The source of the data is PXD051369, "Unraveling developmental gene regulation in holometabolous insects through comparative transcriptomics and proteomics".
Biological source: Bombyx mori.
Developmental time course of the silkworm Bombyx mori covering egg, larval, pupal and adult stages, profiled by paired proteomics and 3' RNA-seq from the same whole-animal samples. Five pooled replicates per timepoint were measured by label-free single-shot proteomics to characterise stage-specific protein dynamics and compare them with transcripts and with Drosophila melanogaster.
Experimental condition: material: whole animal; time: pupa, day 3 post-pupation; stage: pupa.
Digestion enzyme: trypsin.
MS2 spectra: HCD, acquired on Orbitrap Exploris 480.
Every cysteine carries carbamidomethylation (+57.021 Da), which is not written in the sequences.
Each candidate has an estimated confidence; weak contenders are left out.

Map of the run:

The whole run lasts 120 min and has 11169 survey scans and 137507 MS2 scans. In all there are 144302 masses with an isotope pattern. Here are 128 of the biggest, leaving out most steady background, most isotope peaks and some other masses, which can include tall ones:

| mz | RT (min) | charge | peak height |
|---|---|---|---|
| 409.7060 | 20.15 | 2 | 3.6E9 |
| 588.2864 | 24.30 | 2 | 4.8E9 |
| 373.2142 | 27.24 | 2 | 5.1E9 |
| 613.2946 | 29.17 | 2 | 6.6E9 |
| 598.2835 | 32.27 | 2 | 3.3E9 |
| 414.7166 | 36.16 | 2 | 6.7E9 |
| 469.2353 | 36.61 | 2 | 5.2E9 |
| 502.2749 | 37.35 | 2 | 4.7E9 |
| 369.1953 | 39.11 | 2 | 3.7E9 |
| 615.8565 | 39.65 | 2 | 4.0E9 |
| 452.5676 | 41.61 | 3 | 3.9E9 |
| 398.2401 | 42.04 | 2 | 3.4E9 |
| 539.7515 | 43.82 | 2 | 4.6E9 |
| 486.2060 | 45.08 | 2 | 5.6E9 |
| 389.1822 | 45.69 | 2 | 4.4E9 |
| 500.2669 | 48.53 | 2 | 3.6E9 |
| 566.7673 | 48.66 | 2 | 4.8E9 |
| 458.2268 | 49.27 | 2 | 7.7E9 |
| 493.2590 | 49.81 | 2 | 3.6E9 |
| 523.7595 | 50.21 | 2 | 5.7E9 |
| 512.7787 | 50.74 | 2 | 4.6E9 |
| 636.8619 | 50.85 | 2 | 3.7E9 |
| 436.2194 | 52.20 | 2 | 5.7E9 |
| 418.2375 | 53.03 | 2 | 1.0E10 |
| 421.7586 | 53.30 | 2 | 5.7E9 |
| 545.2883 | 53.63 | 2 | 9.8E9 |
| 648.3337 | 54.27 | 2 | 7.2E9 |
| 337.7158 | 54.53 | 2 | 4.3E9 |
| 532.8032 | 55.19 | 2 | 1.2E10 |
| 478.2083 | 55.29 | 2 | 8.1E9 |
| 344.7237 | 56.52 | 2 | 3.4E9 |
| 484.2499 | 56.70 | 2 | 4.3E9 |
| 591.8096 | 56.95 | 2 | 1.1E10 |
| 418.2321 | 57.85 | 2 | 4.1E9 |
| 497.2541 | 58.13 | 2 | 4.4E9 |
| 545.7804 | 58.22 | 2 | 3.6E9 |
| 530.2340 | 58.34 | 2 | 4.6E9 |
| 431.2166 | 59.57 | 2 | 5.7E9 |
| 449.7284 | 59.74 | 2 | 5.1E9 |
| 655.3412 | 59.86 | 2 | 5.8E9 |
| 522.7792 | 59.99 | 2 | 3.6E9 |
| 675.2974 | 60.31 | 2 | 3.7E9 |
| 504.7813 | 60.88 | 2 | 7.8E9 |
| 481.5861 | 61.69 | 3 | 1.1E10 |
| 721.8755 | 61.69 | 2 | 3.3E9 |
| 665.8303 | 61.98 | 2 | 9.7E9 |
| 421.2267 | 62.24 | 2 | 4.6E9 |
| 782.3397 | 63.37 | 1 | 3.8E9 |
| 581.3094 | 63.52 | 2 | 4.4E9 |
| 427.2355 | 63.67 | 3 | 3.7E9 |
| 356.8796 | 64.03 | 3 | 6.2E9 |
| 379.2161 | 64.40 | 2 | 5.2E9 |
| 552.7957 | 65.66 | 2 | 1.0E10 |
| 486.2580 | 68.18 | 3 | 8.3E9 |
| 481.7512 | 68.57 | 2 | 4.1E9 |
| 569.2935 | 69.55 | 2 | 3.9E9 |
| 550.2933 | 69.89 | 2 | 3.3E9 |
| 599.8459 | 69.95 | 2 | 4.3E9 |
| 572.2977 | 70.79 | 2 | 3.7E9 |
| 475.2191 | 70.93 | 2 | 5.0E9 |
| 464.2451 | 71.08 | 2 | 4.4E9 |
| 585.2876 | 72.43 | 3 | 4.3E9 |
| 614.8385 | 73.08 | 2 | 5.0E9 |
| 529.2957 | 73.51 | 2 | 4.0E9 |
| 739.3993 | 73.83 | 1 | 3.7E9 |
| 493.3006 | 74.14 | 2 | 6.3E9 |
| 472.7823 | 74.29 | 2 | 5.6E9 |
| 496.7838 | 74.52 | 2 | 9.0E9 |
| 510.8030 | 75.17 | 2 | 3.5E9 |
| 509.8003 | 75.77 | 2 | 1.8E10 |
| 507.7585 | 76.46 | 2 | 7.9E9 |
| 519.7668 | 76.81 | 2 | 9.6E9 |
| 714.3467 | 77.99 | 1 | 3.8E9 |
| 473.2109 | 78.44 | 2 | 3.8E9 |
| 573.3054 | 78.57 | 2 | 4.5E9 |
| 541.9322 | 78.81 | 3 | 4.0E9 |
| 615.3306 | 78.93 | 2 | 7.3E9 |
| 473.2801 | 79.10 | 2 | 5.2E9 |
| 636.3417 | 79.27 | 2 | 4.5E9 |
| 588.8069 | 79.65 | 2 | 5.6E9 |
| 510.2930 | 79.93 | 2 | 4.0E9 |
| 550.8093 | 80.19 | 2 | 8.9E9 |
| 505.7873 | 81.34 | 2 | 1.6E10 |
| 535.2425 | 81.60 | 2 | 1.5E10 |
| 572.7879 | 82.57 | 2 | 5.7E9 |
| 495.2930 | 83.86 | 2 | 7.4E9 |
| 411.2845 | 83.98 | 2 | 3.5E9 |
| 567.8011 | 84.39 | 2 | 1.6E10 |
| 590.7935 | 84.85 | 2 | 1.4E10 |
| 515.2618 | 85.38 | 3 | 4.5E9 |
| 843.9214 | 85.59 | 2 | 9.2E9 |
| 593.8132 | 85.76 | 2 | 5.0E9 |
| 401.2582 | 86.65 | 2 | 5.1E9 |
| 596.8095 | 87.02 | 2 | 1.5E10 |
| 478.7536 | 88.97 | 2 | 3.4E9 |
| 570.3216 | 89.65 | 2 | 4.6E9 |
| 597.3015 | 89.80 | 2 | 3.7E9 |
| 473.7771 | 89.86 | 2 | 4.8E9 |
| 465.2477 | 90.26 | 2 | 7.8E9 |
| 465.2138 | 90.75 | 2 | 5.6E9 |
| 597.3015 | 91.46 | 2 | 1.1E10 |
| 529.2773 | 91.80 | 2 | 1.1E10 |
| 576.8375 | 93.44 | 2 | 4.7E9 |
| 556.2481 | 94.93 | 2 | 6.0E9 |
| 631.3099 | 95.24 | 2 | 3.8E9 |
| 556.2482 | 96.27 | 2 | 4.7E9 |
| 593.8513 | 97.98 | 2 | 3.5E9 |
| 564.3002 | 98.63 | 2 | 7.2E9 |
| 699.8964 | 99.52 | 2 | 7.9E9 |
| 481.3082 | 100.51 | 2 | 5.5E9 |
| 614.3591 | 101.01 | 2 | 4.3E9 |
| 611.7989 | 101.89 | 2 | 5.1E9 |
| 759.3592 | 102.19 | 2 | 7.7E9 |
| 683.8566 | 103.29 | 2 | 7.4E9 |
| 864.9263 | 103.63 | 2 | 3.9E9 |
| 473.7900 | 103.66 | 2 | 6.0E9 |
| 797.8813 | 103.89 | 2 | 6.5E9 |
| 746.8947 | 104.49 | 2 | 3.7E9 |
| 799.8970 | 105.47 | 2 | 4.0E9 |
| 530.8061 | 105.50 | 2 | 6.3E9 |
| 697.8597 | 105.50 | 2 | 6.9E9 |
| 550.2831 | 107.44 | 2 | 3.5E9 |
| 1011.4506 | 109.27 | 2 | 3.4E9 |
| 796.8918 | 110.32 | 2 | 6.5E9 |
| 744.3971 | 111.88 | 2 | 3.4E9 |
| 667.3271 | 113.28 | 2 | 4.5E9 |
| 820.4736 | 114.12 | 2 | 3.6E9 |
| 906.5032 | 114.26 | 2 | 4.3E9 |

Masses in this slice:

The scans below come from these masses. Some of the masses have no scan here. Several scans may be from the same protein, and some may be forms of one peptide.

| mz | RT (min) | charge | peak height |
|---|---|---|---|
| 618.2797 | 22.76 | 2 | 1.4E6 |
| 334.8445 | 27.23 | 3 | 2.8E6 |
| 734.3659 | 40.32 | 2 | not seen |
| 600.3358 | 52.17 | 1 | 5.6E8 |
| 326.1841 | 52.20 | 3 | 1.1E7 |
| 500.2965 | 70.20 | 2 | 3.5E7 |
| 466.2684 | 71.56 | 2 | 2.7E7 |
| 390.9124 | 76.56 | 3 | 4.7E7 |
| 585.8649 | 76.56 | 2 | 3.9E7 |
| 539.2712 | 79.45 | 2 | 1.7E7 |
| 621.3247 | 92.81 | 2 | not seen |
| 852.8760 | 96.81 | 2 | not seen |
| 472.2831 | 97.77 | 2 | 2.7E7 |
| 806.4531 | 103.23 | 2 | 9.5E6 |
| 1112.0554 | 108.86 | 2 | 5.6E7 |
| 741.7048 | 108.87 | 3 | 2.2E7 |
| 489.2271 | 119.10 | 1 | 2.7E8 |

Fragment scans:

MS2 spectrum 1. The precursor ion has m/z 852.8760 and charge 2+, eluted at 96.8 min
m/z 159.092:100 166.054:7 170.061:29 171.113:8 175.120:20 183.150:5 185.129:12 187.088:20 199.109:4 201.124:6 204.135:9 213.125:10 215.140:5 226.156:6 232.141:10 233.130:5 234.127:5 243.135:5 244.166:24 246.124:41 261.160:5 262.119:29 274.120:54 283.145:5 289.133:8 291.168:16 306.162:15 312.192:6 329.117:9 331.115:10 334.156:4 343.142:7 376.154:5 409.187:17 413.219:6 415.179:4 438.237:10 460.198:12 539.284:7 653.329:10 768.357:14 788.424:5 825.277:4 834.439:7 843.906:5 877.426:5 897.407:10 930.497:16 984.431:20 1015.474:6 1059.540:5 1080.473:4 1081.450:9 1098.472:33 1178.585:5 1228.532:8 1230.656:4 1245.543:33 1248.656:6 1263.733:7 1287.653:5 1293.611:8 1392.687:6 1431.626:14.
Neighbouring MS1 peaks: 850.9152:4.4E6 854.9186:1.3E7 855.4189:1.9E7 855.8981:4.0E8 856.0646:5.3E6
Best hit: SWWFNSEDNTFSGK
Posterior probability: 90%
Peak labels: 159.092 -> imm(W), 204.135 -> y2, 246.124 -> a2, 262.119 -> internal FN, 274.120 -> b2, 291.168 -> y3, 306.162 -> internal WF-CO, 334.156 -> internal WF, 438.237 -> y4, 460.198 -> b3, 539.284 -> y5, 653.329 -> y6, 768.357 -> y7, 897.407 -> y8, 984.431 -> y9, 1080.473 -> y10-H2O, 1081.450 -> y10-NH3, 1098.472 -> y10, 1245.543 -> y11, 1431.626 -> y12

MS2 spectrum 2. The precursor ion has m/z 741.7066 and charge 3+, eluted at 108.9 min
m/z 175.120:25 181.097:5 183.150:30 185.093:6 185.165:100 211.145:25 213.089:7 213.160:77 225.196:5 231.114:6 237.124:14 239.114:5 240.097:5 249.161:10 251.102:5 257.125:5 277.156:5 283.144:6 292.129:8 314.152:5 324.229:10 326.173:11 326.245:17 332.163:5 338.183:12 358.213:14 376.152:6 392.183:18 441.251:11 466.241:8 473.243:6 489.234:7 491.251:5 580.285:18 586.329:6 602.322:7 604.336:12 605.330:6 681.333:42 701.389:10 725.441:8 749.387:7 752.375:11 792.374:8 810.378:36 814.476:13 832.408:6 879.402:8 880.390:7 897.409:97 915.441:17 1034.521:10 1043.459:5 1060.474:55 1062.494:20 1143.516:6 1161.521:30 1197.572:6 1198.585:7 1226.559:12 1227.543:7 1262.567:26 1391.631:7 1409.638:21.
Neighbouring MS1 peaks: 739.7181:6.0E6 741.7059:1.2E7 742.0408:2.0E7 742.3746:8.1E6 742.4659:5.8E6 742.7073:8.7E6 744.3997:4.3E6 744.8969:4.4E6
Best hit: IVLYDPIFTTYSETNQYR
Posterior probability: 99%
Peak labels: 175.120 -> y1, 183.150 -> internal PI-CO, 185.093 -> internal DP-CO, 185.165 -> a2, 211.145 -> internal PI, 213.089 -> internal DP, 213.160 -> b2, 249.161 -> internal LY-CO, 251.102 -> internal YS, 277.156 -> internal LY, 292.129 -> internal QY, 326.173 -> internal DPI, 326.245 -> b3, 332.163 -> y5-H2O++, 338.183 -> y2, 358.213 -> internal PIF, 376.152 -> internal YDP, 392.183 -> internal LYD, 466.241 -> y3, 473.243 -> internal DPIF, 489.234 -> internal LYDP, 491.251 -> internal VLYD, 580.285 -> y4, 586.329 -> b5-H2O, 604.336 -> b5, 681.333 -> y5, 701.389 -> b6, 810.378 -> y6, 814.476 -> b7, 879.402 -> y7-H2O, 880.390 -> y7-NH3, 897.409 -> y7, 1060.474 -> y8, 1143.516 -> y9-H2O, 1161.521 -> y9, 1262.567 -> y10, 1391.631 -> y11-H2O, 1409.638 -> y11

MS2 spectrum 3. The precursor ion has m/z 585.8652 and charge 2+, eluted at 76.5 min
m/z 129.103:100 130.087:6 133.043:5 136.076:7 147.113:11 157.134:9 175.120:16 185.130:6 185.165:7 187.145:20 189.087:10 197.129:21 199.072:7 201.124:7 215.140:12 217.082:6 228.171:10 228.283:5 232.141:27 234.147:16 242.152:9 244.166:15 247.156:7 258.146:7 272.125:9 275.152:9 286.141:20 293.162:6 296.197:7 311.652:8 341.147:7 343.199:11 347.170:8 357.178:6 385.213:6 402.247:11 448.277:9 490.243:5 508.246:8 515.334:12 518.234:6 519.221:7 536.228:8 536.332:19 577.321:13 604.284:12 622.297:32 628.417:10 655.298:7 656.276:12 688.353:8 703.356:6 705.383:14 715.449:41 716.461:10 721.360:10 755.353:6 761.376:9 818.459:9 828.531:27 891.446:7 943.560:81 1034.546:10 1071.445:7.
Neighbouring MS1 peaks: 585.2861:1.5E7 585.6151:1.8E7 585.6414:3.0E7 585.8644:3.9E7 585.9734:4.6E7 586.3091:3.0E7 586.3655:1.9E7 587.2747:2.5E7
Best hit: VKDISLLGLGR
Posterior probability: 99%
Peak labels: 175.120 -> y1, 228.171 -> b2, 232.141 -> y2, 343.199 -> b3, 402.247 -> y4, 515.334 -> y5, 536.332 -> y10++, 628.417 -> y6, 715.449 -> y7, 828.531 -> y8, 943.560 -> y9
Probable co-eluting peptide: DGLALTLSNDVHGNDGR, 3+, precursor 585.29. Ions: 286.141 -> b3, 347.170 -> y3, 357.178 -> b4, 518.234 -> y5

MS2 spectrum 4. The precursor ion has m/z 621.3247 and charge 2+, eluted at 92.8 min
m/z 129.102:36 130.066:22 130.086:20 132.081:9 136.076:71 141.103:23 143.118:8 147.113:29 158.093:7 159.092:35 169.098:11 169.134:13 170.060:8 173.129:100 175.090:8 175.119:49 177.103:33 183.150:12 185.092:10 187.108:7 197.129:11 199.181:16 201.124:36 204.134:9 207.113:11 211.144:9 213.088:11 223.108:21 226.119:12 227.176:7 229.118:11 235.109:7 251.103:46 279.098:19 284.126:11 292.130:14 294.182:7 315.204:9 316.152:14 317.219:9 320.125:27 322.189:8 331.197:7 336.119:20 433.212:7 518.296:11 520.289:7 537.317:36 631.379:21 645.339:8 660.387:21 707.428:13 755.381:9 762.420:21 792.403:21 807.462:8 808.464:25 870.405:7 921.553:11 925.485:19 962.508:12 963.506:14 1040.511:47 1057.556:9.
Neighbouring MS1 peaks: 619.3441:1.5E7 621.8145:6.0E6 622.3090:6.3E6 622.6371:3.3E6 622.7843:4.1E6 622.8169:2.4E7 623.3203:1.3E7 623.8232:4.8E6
Best hit: SIDYMIELTR picked at isotope +1
Posterior probability: 90%
Peak labels: 136.076 -> imm(Y), 158.093 -> y1-NH3, 173.129 -> a2, 175.119 -> y1, 201.124 -> b2, 316.152 -> b3, 518.296 -> y4, 631.379 -> y5, 762.420 -> y6, 925.485 -> y7, 1040.511 -> y8

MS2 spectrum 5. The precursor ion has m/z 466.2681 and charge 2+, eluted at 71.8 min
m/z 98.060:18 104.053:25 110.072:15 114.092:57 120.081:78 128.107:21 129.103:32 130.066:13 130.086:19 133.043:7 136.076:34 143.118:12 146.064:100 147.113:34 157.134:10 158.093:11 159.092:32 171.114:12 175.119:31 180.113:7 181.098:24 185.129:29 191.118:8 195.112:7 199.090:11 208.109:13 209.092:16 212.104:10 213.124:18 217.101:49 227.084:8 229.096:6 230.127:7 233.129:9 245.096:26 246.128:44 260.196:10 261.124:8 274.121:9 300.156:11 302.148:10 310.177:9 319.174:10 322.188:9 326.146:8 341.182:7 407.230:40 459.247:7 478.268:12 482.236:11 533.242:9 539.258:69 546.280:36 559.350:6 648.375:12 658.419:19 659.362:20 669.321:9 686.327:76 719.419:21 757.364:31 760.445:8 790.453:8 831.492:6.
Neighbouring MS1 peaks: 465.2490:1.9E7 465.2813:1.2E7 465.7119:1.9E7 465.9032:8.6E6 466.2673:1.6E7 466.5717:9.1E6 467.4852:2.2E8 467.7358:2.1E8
Best hit: CIVAEVLK
Posterior probability: 90%
Peak labels: 129.103 -> y1-H2O, 130.086 -> y1-NH3, 133.043 -> a1, 147.113 -> y1, 246.128 -> a2, 260.196 -> y2, 274.121 -> b2, 559.350 -> y5, 658.419 -> y6

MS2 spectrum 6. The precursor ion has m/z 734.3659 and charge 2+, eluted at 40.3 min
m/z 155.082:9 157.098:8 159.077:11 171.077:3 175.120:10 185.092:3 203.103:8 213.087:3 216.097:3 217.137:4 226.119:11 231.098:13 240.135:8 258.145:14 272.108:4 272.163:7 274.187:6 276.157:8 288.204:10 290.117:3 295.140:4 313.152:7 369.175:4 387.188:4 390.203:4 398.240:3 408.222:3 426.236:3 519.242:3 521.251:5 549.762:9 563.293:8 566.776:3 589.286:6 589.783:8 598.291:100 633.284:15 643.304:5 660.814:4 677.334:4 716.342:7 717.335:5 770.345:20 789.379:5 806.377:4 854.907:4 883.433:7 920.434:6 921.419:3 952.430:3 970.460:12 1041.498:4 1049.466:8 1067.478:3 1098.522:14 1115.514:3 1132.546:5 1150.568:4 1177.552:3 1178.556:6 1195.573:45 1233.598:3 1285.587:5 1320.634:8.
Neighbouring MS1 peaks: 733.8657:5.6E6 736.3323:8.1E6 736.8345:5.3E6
Best hit: TGIPGASLHNENEK picked at isotope +1
Posterior probability: 99%
Peak labels: 155.082 -> internal PG, 159.077 -> b2, 216.097 -> internal GAS, 226.119 -> internal PGA, 258.145 -> y2-H2O, 272.163 -> b3, 276.157 -> y2, 313.152 -> internal PGAS, 390.203 -> y3, 398.240 -> a5, 408.222 -> b5-H2O, 426.236 -> b5, 519.242 -> y4, 521.251 -> y9++, 549.762 -> y10++, 563.293 -> internal PGASLH, 589.286 -> y11-H2O++, 589.783 -> y11-NH3++, 598.291 -> y11++, 633.284 -> y5, 660.814 -> b13++, 770.345 -> y6, 883.433 -> y7, 970.460 -> y8, 1041.498 -> y9, 1098.522 -> y10, 1177.552 -> y11-H2O, 1178.556 -> y11-NH3, 1195.573 -> y11, 1320.634 -> b13

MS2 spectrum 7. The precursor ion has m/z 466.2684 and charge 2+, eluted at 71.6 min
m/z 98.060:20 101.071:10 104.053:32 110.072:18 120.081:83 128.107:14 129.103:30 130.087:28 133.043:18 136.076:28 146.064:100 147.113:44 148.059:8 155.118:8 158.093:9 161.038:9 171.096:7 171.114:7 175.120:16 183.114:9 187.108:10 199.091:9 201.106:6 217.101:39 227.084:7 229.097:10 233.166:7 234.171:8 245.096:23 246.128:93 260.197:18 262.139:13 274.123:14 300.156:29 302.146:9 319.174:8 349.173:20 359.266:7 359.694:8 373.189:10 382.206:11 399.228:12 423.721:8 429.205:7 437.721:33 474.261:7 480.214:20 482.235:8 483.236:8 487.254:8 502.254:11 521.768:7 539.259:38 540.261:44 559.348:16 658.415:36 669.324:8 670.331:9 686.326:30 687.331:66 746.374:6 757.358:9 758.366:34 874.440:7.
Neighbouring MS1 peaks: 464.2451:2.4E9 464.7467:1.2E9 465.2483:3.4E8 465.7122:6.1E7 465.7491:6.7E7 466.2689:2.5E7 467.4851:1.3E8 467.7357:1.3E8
The same precursor as scan 5 and at about the same time. Recurring here: scan 5's b2, y1, y2, y5 and y6.
Best hit: CIVAEVLK
Posterior probability: 99%
Peak labels: 129.103 -> y1-H2O, 130.087 -> y1-NH3, 133.043 -> a1, 147.113 -> y1, 246.128 -> a2, 260.197 -> y2, 274.123 -> b2, 300.156 -> internal VAE, 359.266 -> y3, 373.189 -> b3, 399.228 -> internal VAEV, 559.348 -> y5, 658.415 -> y6

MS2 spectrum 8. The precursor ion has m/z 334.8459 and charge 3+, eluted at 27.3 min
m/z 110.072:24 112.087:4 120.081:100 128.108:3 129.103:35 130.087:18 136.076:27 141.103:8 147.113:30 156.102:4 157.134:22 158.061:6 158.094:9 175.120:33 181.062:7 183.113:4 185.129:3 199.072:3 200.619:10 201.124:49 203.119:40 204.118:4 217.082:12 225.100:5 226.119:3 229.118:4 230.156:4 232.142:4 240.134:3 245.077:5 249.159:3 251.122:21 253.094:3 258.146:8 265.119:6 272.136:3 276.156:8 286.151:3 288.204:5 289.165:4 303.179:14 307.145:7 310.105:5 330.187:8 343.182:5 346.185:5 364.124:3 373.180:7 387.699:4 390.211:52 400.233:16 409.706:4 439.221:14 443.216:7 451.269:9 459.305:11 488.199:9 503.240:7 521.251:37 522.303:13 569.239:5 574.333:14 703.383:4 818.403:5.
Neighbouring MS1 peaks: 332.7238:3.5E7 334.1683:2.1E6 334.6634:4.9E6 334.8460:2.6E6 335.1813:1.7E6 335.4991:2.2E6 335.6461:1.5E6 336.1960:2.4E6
Best hit: ALDEDVRGK
Posterior probability: 90%
Peak labels: 112.087 -> imm(R-NH3), 129.103 -> y1-H2O, 130.087 -> y1-NH3, 147.113 -> y1, 157.134 -> a2, 185.129 -> b2, 230.156 -> y4++, 409.706 -> y7++, 459.305 -> y4, 574.333 -> y5, 703.383 -> y6, 818.403 -> y7

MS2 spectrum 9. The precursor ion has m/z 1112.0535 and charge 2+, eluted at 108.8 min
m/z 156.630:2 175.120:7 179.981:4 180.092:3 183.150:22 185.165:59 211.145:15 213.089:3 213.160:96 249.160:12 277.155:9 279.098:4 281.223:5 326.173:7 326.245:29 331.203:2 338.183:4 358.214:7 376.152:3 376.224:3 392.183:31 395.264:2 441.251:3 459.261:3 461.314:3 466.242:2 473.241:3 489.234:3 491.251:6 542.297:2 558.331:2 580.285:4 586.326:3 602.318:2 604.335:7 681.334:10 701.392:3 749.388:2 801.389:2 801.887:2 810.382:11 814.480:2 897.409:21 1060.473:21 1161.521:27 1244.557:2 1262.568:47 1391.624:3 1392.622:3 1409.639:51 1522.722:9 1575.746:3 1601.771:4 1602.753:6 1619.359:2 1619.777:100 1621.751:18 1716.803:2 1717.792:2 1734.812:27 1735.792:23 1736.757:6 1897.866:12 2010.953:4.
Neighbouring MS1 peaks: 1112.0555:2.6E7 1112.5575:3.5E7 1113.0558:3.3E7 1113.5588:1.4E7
The same neutral mass as scan 2, at another charge and at about the same time. The peaks in common include that scan's y4, y5, y6, y7, y8, y9, y10 and y11.
Best hit: IVLYDPIFTTYSETNQYR
Posterior probability: 99%
Peak labels: 175.120 -> y1, 183.150 -> internal PI-CO, 185.165 -> a2, 211.145 -> internal PI, 213.089 -> internal DP, 213.160 -> b2, 249.160 -> internal LY-CO, 277.155 -> internal LY, 279.098 -> internal YD, 326.173 -> internal DPI, 326.245 -> b3, 338.183 -> y2, 358.214 -> internal PIF, 376.152 -> internal YDP, 376.224 -> internal VLY, 392.183 -> internal LYD, 459.261 -> internal PIFT, 466.242 -> y3, 473.241 -> internal DPIF, 489.234 -> internal LYDP, 491.251 -> internal VLYD, 580.285 -> y4, 586.326 -> b5-H2O, 604.335 -> b5, 681.334 -> y5, 701.392 -> b6, 801.389 -> y13-H2O++, 801.887 -> y13-H2O++ isotope, 810.382 -> y6, 814.480 -> b7, 897.409 -> y7, 1060.473 -> y8, 1161.521 -> y9, 1244.557 -> y10-H2O, 1262.568 -> y10, 1391.624 -> y11-H2O, 1392.622 -> y11-NH3, 1409.639 -> y11, 1522.722 -> y12, 1601.771 -> y13-H2O, 1602.753 -> y13-NH3, 1619.777 -> y13, 1716.803 -> y14-H2O, 1717.792 -> y14-H2O isotope, 1734.812 -> y14, 1897.866 -> y15, 2010.953 -> y16

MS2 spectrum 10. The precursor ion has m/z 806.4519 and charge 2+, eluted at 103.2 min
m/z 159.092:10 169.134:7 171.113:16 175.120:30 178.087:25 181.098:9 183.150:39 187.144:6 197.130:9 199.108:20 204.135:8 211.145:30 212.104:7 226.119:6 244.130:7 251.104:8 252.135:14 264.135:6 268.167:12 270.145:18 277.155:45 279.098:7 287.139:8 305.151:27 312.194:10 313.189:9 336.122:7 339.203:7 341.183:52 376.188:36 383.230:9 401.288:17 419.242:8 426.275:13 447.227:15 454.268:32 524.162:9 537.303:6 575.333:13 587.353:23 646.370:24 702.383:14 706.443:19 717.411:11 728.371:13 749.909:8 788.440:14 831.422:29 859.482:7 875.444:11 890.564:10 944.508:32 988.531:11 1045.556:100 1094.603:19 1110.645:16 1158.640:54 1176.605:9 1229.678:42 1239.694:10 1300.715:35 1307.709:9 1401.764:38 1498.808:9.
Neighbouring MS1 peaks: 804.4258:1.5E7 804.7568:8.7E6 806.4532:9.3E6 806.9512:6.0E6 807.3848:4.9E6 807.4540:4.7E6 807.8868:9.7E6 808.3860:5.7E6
Best hit: IPTAAITLEDADLIR
Posterior probability: 99%
Peak labels: 171.113 -> internal PT-CO, 175.120 -> y1, 181.098 -> internal PT-H2O, 183.150 -> a2, 199.108 -> internal PT, 211.145 -> b2, 226.119 -> internal TAA-H2O, 244.130 -> internal TAA, 252.135 -> internal PTA-H2O, 270.145 -> internal PTA, 312.194 -> b3, 341.183 -> internal PTAA, 383.230 -> b4, 401.288 -> y3, 426.275 -> a5, 454.268 -> b5, 587.353 -> y5, 702.383 -> y6, 749.909 -> y14++, 831.422 -> y7, 944.508 -> y8, 1045.556 -> y9, 1158.640 -> y10, 1229.678 -> y11, 1300.715 -> y12, 1401.764 -> y13, 1498.808 -> y14

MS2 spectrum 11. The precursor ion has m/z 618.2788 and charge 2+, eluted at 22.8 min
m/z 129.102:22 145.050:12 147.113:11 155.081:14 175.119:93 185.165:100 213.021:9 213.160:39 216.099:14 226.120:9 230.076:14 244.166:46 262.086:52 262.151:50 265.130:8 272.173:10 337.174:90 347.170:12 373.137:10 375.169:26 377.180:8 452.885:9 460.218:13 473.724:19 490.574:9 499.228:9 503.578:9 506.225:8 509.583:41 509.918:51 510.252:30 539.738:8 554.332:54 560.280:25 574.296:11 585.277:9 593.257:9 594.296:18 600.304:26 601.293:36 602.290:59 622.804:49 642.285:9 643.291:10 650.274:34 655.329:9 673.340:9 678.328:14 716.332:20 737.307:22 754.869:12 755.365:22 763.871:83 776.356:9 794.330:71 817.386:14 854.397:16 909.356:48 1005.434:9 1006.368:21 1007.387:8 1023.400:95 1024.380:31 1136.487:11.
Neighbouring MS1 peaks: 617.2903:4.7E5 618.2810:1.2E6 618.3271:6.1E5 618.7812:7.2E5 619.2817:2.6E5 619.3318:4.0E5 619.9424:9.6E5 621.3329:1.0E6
Best hit: VLNDGSGSEDSR
Posterior probability: 99%
Peak labels: 175.119 -> y1, 185.165 -> a2, 213.160 -> b2, 262.151 -> y2, 377.180 -> y3, 506.225 -> y4, 593.257 -> y5, 650.274 -> y6, 737.307 -> y7, 794.330 -> y8, 909.356 -> y9, 1006.368 -> y10-NH3, 1023.400 -> y10, 1136.487 -> y11

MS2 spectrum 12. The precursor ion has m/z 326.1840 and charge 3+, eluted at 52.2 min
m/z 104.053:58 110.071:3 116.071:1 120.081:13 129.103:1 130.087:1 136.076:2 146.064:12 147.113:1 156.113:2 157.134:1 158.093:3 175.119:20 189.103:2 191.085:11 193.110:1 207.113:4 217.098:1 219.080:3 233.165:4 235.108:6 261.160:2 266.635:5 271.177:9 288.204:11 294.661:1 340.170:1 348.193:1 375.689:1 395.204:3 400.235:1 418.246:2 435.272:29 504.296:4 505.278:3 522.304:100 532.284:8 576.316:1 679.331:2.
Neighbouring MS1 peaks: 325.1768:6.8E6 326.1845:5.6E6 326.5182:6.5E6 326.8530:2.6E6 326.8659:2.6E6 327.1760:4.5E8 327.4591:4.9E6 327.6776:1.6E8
Best hit: ILAFHGYR
Posterior probability: 99%
Peak labels: 110.071 -> imm(H), 120.081 -> imm(F), 136.076 -> imm(Y), 158.093 -> y1-NH3, 175.119 -> y1, 266.635 -> y4++, 340.170 -> y5++, 375.689 -> y6++, 395.204 -> y3, 679.331 -> y5

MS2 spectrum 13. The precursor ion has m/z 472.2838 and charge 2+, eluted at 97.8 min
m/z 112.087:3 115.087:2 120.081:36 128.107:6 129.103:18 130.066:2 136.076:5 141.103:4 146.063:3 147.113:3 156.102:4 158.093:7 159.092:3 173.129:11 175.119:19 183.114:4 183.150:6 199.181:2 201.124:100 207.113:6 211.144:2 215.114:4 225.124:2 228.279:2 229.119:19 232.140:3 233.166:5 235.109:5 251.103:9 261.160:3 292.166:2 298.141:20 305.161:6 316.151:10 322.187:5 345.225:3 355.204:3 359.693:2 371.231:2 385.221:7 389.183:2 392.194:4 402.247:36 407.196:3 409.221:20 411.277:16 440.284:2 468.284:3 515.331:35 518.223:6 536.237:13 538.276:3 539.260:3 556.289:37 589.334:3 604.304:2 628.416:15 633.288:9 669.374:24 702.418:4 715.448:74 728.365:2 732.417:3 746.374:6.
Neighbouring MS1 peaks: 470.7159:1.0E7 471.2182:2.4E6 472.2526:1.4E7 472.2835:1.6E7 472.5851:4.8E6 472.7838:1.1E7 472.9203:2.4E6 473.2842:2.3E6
Relative to scan 3, this peptide measures about 227.16 Da lighter. Shared peaks include scan 3's y1, y2, y4, y5, y6 and y7.
Best hit: DISLLGLGR
Posterior probability: 99%
Peak labels: 112.087 -> imm(R-NH3), 158.093 -> y1-NH3, 175.119 -> y1, 201.124 -> a2, 215.114 -> y2-NH3, 229.119 -> b2, 232.140 -> y2, 298.141 -> b3-H2O, 316.151 -> b3, 345.225 -> y3, 371.231 -> internal SLLG, 385.221 -> y4-NH3, 402.247 -> y4, 515.331 -> y5, 628.416 -> y6, 715.448 -> y7
Probable co-eluting peptide: DYKEPILFSFR, 3+, precursor 472.25. Ions: 322.187 -> y2, 407.196 -> b3, 409.221 -> y3, 536.237 -> b4, 556.289 -> y4, 633.288 -> b5, 669.374 -> y5, 746.374 -> b6

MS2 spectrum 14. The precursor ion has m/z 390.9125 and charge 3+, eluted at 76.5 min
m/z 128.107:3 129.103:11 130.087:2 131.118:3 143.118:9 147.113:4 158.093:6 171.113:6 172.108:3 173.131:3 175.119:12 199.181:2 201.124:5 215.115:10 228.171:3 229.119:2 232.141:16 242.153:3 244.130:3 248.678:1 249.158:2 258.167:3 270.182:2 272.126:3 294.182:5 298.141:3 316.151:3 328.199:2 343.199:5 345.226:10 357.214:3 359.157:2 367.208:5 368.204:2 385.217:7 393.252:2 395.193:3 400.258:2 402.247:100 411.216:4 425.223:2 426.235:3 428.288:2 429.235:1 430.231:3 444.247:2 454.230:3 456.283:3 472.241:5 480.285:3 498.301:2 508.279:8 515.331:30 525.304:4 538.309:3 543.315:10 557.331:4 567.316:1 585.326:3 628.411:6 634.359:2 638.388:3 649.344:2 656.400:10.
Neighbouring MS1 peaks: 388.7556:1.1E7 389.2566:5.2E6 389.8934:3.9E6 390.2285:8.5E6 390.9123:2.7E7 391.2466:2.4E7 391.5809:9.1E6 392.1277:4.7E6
The same neutral mass as scan 3, at another charge and at about the same time. The peaks in common include that scan's b2, b3, y1, y2, y4, y5 and y6.
Best hit: VKDISLLGLGR
Posterior probability: 99%
Peak labels: 143.118 -> internal LG-CO, 158.093 -> y1-NH3, 171.113 -> internal LG, 173.131 -> internal IS-CO, 175.119 -> y1, 201.124 -> internal IS, 215.115 -> y2-NH3, 228.171 -> b2, 229.119 -> internal DI, 232.141 -> y2, 244.130 -> internal KD, 258.167 -> y5++, 298.141 -> internal DIS-H2O, 316.151 -> internal DIS, 328.199 -> y3-NH3, 343.199 -> b3, 345.226 -> y3, 357.214 -> internal KDI, 385.217 -> y4-NH3, 402.247 -> y4, 428.288 -> a4, 429.235 -> internal DISL, 444.247 -> internal KDIS, 456.283 -> b4, 498.301 -> y5-NH3, 515.331 -> y5, 525.304 -> b5-H2O, 543.315 -> b5, 628.411 -> y6, 638.388 -> b6-H2O, 656.400 -> b6

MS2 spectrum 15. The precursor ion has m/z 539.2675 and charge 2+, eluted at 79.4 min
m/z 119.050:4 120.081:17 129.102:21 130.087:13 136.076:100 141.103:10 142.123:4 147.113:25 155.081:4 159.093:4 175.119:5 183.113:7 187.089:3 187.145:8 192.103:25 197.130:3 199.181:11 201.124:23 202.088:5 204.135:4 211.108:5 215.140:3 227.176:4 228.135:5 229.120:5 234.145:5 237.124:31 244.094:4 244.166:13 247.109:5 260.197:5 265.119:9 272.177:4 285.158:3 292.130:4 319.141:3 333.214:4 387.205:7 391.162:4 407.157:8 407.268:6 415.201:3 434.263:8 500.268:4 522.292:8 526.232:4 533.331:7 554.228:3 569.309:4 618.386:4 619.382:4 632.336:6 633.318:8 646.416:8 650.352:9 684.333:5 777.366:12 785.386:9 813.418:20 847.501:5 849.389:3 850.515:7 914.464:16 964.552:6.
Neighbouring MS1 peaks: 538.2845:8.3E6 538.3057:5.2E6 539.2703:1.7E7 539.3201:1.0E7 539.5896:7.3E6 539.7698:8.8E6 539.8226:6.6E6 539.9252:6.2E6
Best hit: YTYQDFLK
Posterior probability: 99%
Peak labels: 120.081 -> imm(F), 129.102 -> y1-H2O, 130.087 -> y1-NH3, 136.076 -> imm(Y), 147.113 -> y1, 237.124 -> a2, 244.094 -> internal QD, 247.109 -> b2-H2O, 260.197 -> y2, 265.119 -> b2, 292.130 -> internal YQ, 391.162 -> internal QDF, 407.157 -> internal YQD, 407.268 -> y3, 522.292 -> y4, 554.228 -> internal YQDF, 632.336 -> y5-H2O, 650.352 -> y5, 813.418 -> y6, 914.464 -> y7
Probable co-eluting peptide: INGFLVTVSK, 2+, precursor 539.32. Ions: 228.135 -> b2, 234.145 -> y2, 285.158 -> b3, 333.214 -> y3, 434.263 -> y4, 533.331 -> y5, 646.416 -> y6, 964.552 -> y9

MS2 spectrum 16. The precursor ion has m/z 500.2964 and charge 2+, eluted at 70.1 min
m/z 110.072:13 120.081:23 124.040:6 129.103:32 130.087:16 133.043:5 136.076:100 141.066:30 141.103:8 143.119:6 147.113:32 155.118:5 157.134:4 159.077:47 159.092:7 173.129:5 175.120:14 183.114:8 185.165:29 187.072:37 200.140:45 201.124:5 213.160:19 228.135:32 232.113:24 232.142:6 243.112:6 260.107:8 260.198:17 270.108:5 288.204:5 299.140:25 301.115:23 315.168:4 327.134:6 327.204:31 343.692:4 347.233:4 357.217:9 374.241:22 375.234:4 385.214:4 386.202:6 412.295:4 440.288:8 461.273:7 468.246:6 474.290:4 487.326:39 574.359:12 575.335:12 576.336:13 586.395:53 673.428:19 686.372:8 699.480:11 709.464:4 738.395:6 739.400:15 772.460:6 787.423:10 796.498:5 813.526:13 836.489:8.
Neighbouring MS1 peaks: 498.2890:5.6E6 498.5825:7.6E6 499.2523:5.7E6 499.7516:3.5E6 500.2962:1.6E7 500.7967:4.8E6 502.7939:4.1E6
Best hit: GENIVLNIK
Posterior probability: 99%
Peak labels: 129.103 -> y1-H2O, 130.087 -> y1-NH3, 147.113 -> y1, 159.077 -> a2, 187.072 -> b2, 260.198 -> y2, 301.115 -> b3, 327.204 -> internal NIV, 357.217 -> y3-NH3, 374.241 -> y3, 440.288 -> internal NIVL, 487.326 -> y4, 586.395 -> y5, 699.480 -> y6, 796.498 -> y7-NH3, 813.526 -> y7

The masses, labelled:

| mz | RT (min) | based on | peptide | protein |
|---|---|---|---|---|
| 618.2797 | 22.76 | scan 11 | VLNDGSGSEDSR | Serine hydrolase domain-containing protein (A0A8R2AJZ6) |
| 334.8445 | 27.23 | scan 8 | ALDEDVRGK | Carboxypeptidase Q (A0A8R2ALN5) |
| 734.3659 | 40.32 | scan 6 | TGIPGASLHNENEK picked at isotope +1 | Carboxypeptidase Q (A0A8R2ALN5) |
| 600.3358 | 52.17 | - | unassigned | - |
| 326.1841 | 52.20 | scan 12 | ILAFHGYR | Serine hydrolase domain-containing protein (A0A8R2AJZ6) |
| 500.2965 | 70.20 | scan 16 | GENIVLNIK | Carboxypeptidase Q (A0A8R2ALN5) |
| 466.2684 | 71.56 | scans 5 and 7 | CIVAEVLK | Carboxypeptidase Q (A0A8R2ALN5) |
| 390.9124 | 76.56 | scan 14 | VKDISLLGLGR | Carboxypeptidase Q (A0A8R2ALN5) |
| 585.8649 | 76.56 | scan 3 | VKDISLLGLGR | Carboxypeptidase Q (A0A8R2ALN5) |
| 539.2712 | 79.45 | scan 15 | YTYQDFLK | Serine hydrolase domain-containing protein (A0A8R2AJZ6) |
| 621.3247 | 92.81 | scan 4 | SIDYMIELTR picked at isotope +1 | Carboxypeptidase Q (A0A8R2ALN5) |
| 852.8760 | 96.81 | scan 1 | SWWFNSEDNTFSGK | Serine hydrolase domain-containing protein (A0A8R2AJZ6) |
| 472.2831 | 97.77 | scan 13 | DISLLGLGR | Carboxypeptidase Q (A0A8R2ALN5) |
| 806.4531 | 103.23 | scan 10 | IPTAAITLEDADLIR | Carboxypeptidase Q (A0A8R2ALN5) |
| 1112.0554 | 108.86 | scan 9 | IVLYDPIFTTYSETNQYR | Carboxypeptidase Q (A0A8R2ALN5) |
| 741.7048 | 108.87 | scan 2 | IVLYDPIFTTYSETNQYR | Carboxypeptidase Q (A0A8R2ALN5) |
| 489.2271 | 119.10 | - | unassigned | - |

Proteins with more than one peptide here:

- Scans 1, 11, 12 and 15: 4 peptides of Serine hydrolase domain-containing protein (A0A8R2AJZ6). These scans cover residues 42-49, 81-106 and 234-241 of its 259 residues.
- Scans 2, 3, 4, 5, 6, 7, 8, 9, 10, 13, 14 and 16: 9 peptides of Carboxypeptidase Q (101744086, A0A8R2ALN5). These scans cover residues 87-96, 127-137, 162-188, 230-244, 250-258, 383-390 and 416-429 of its 472 residues.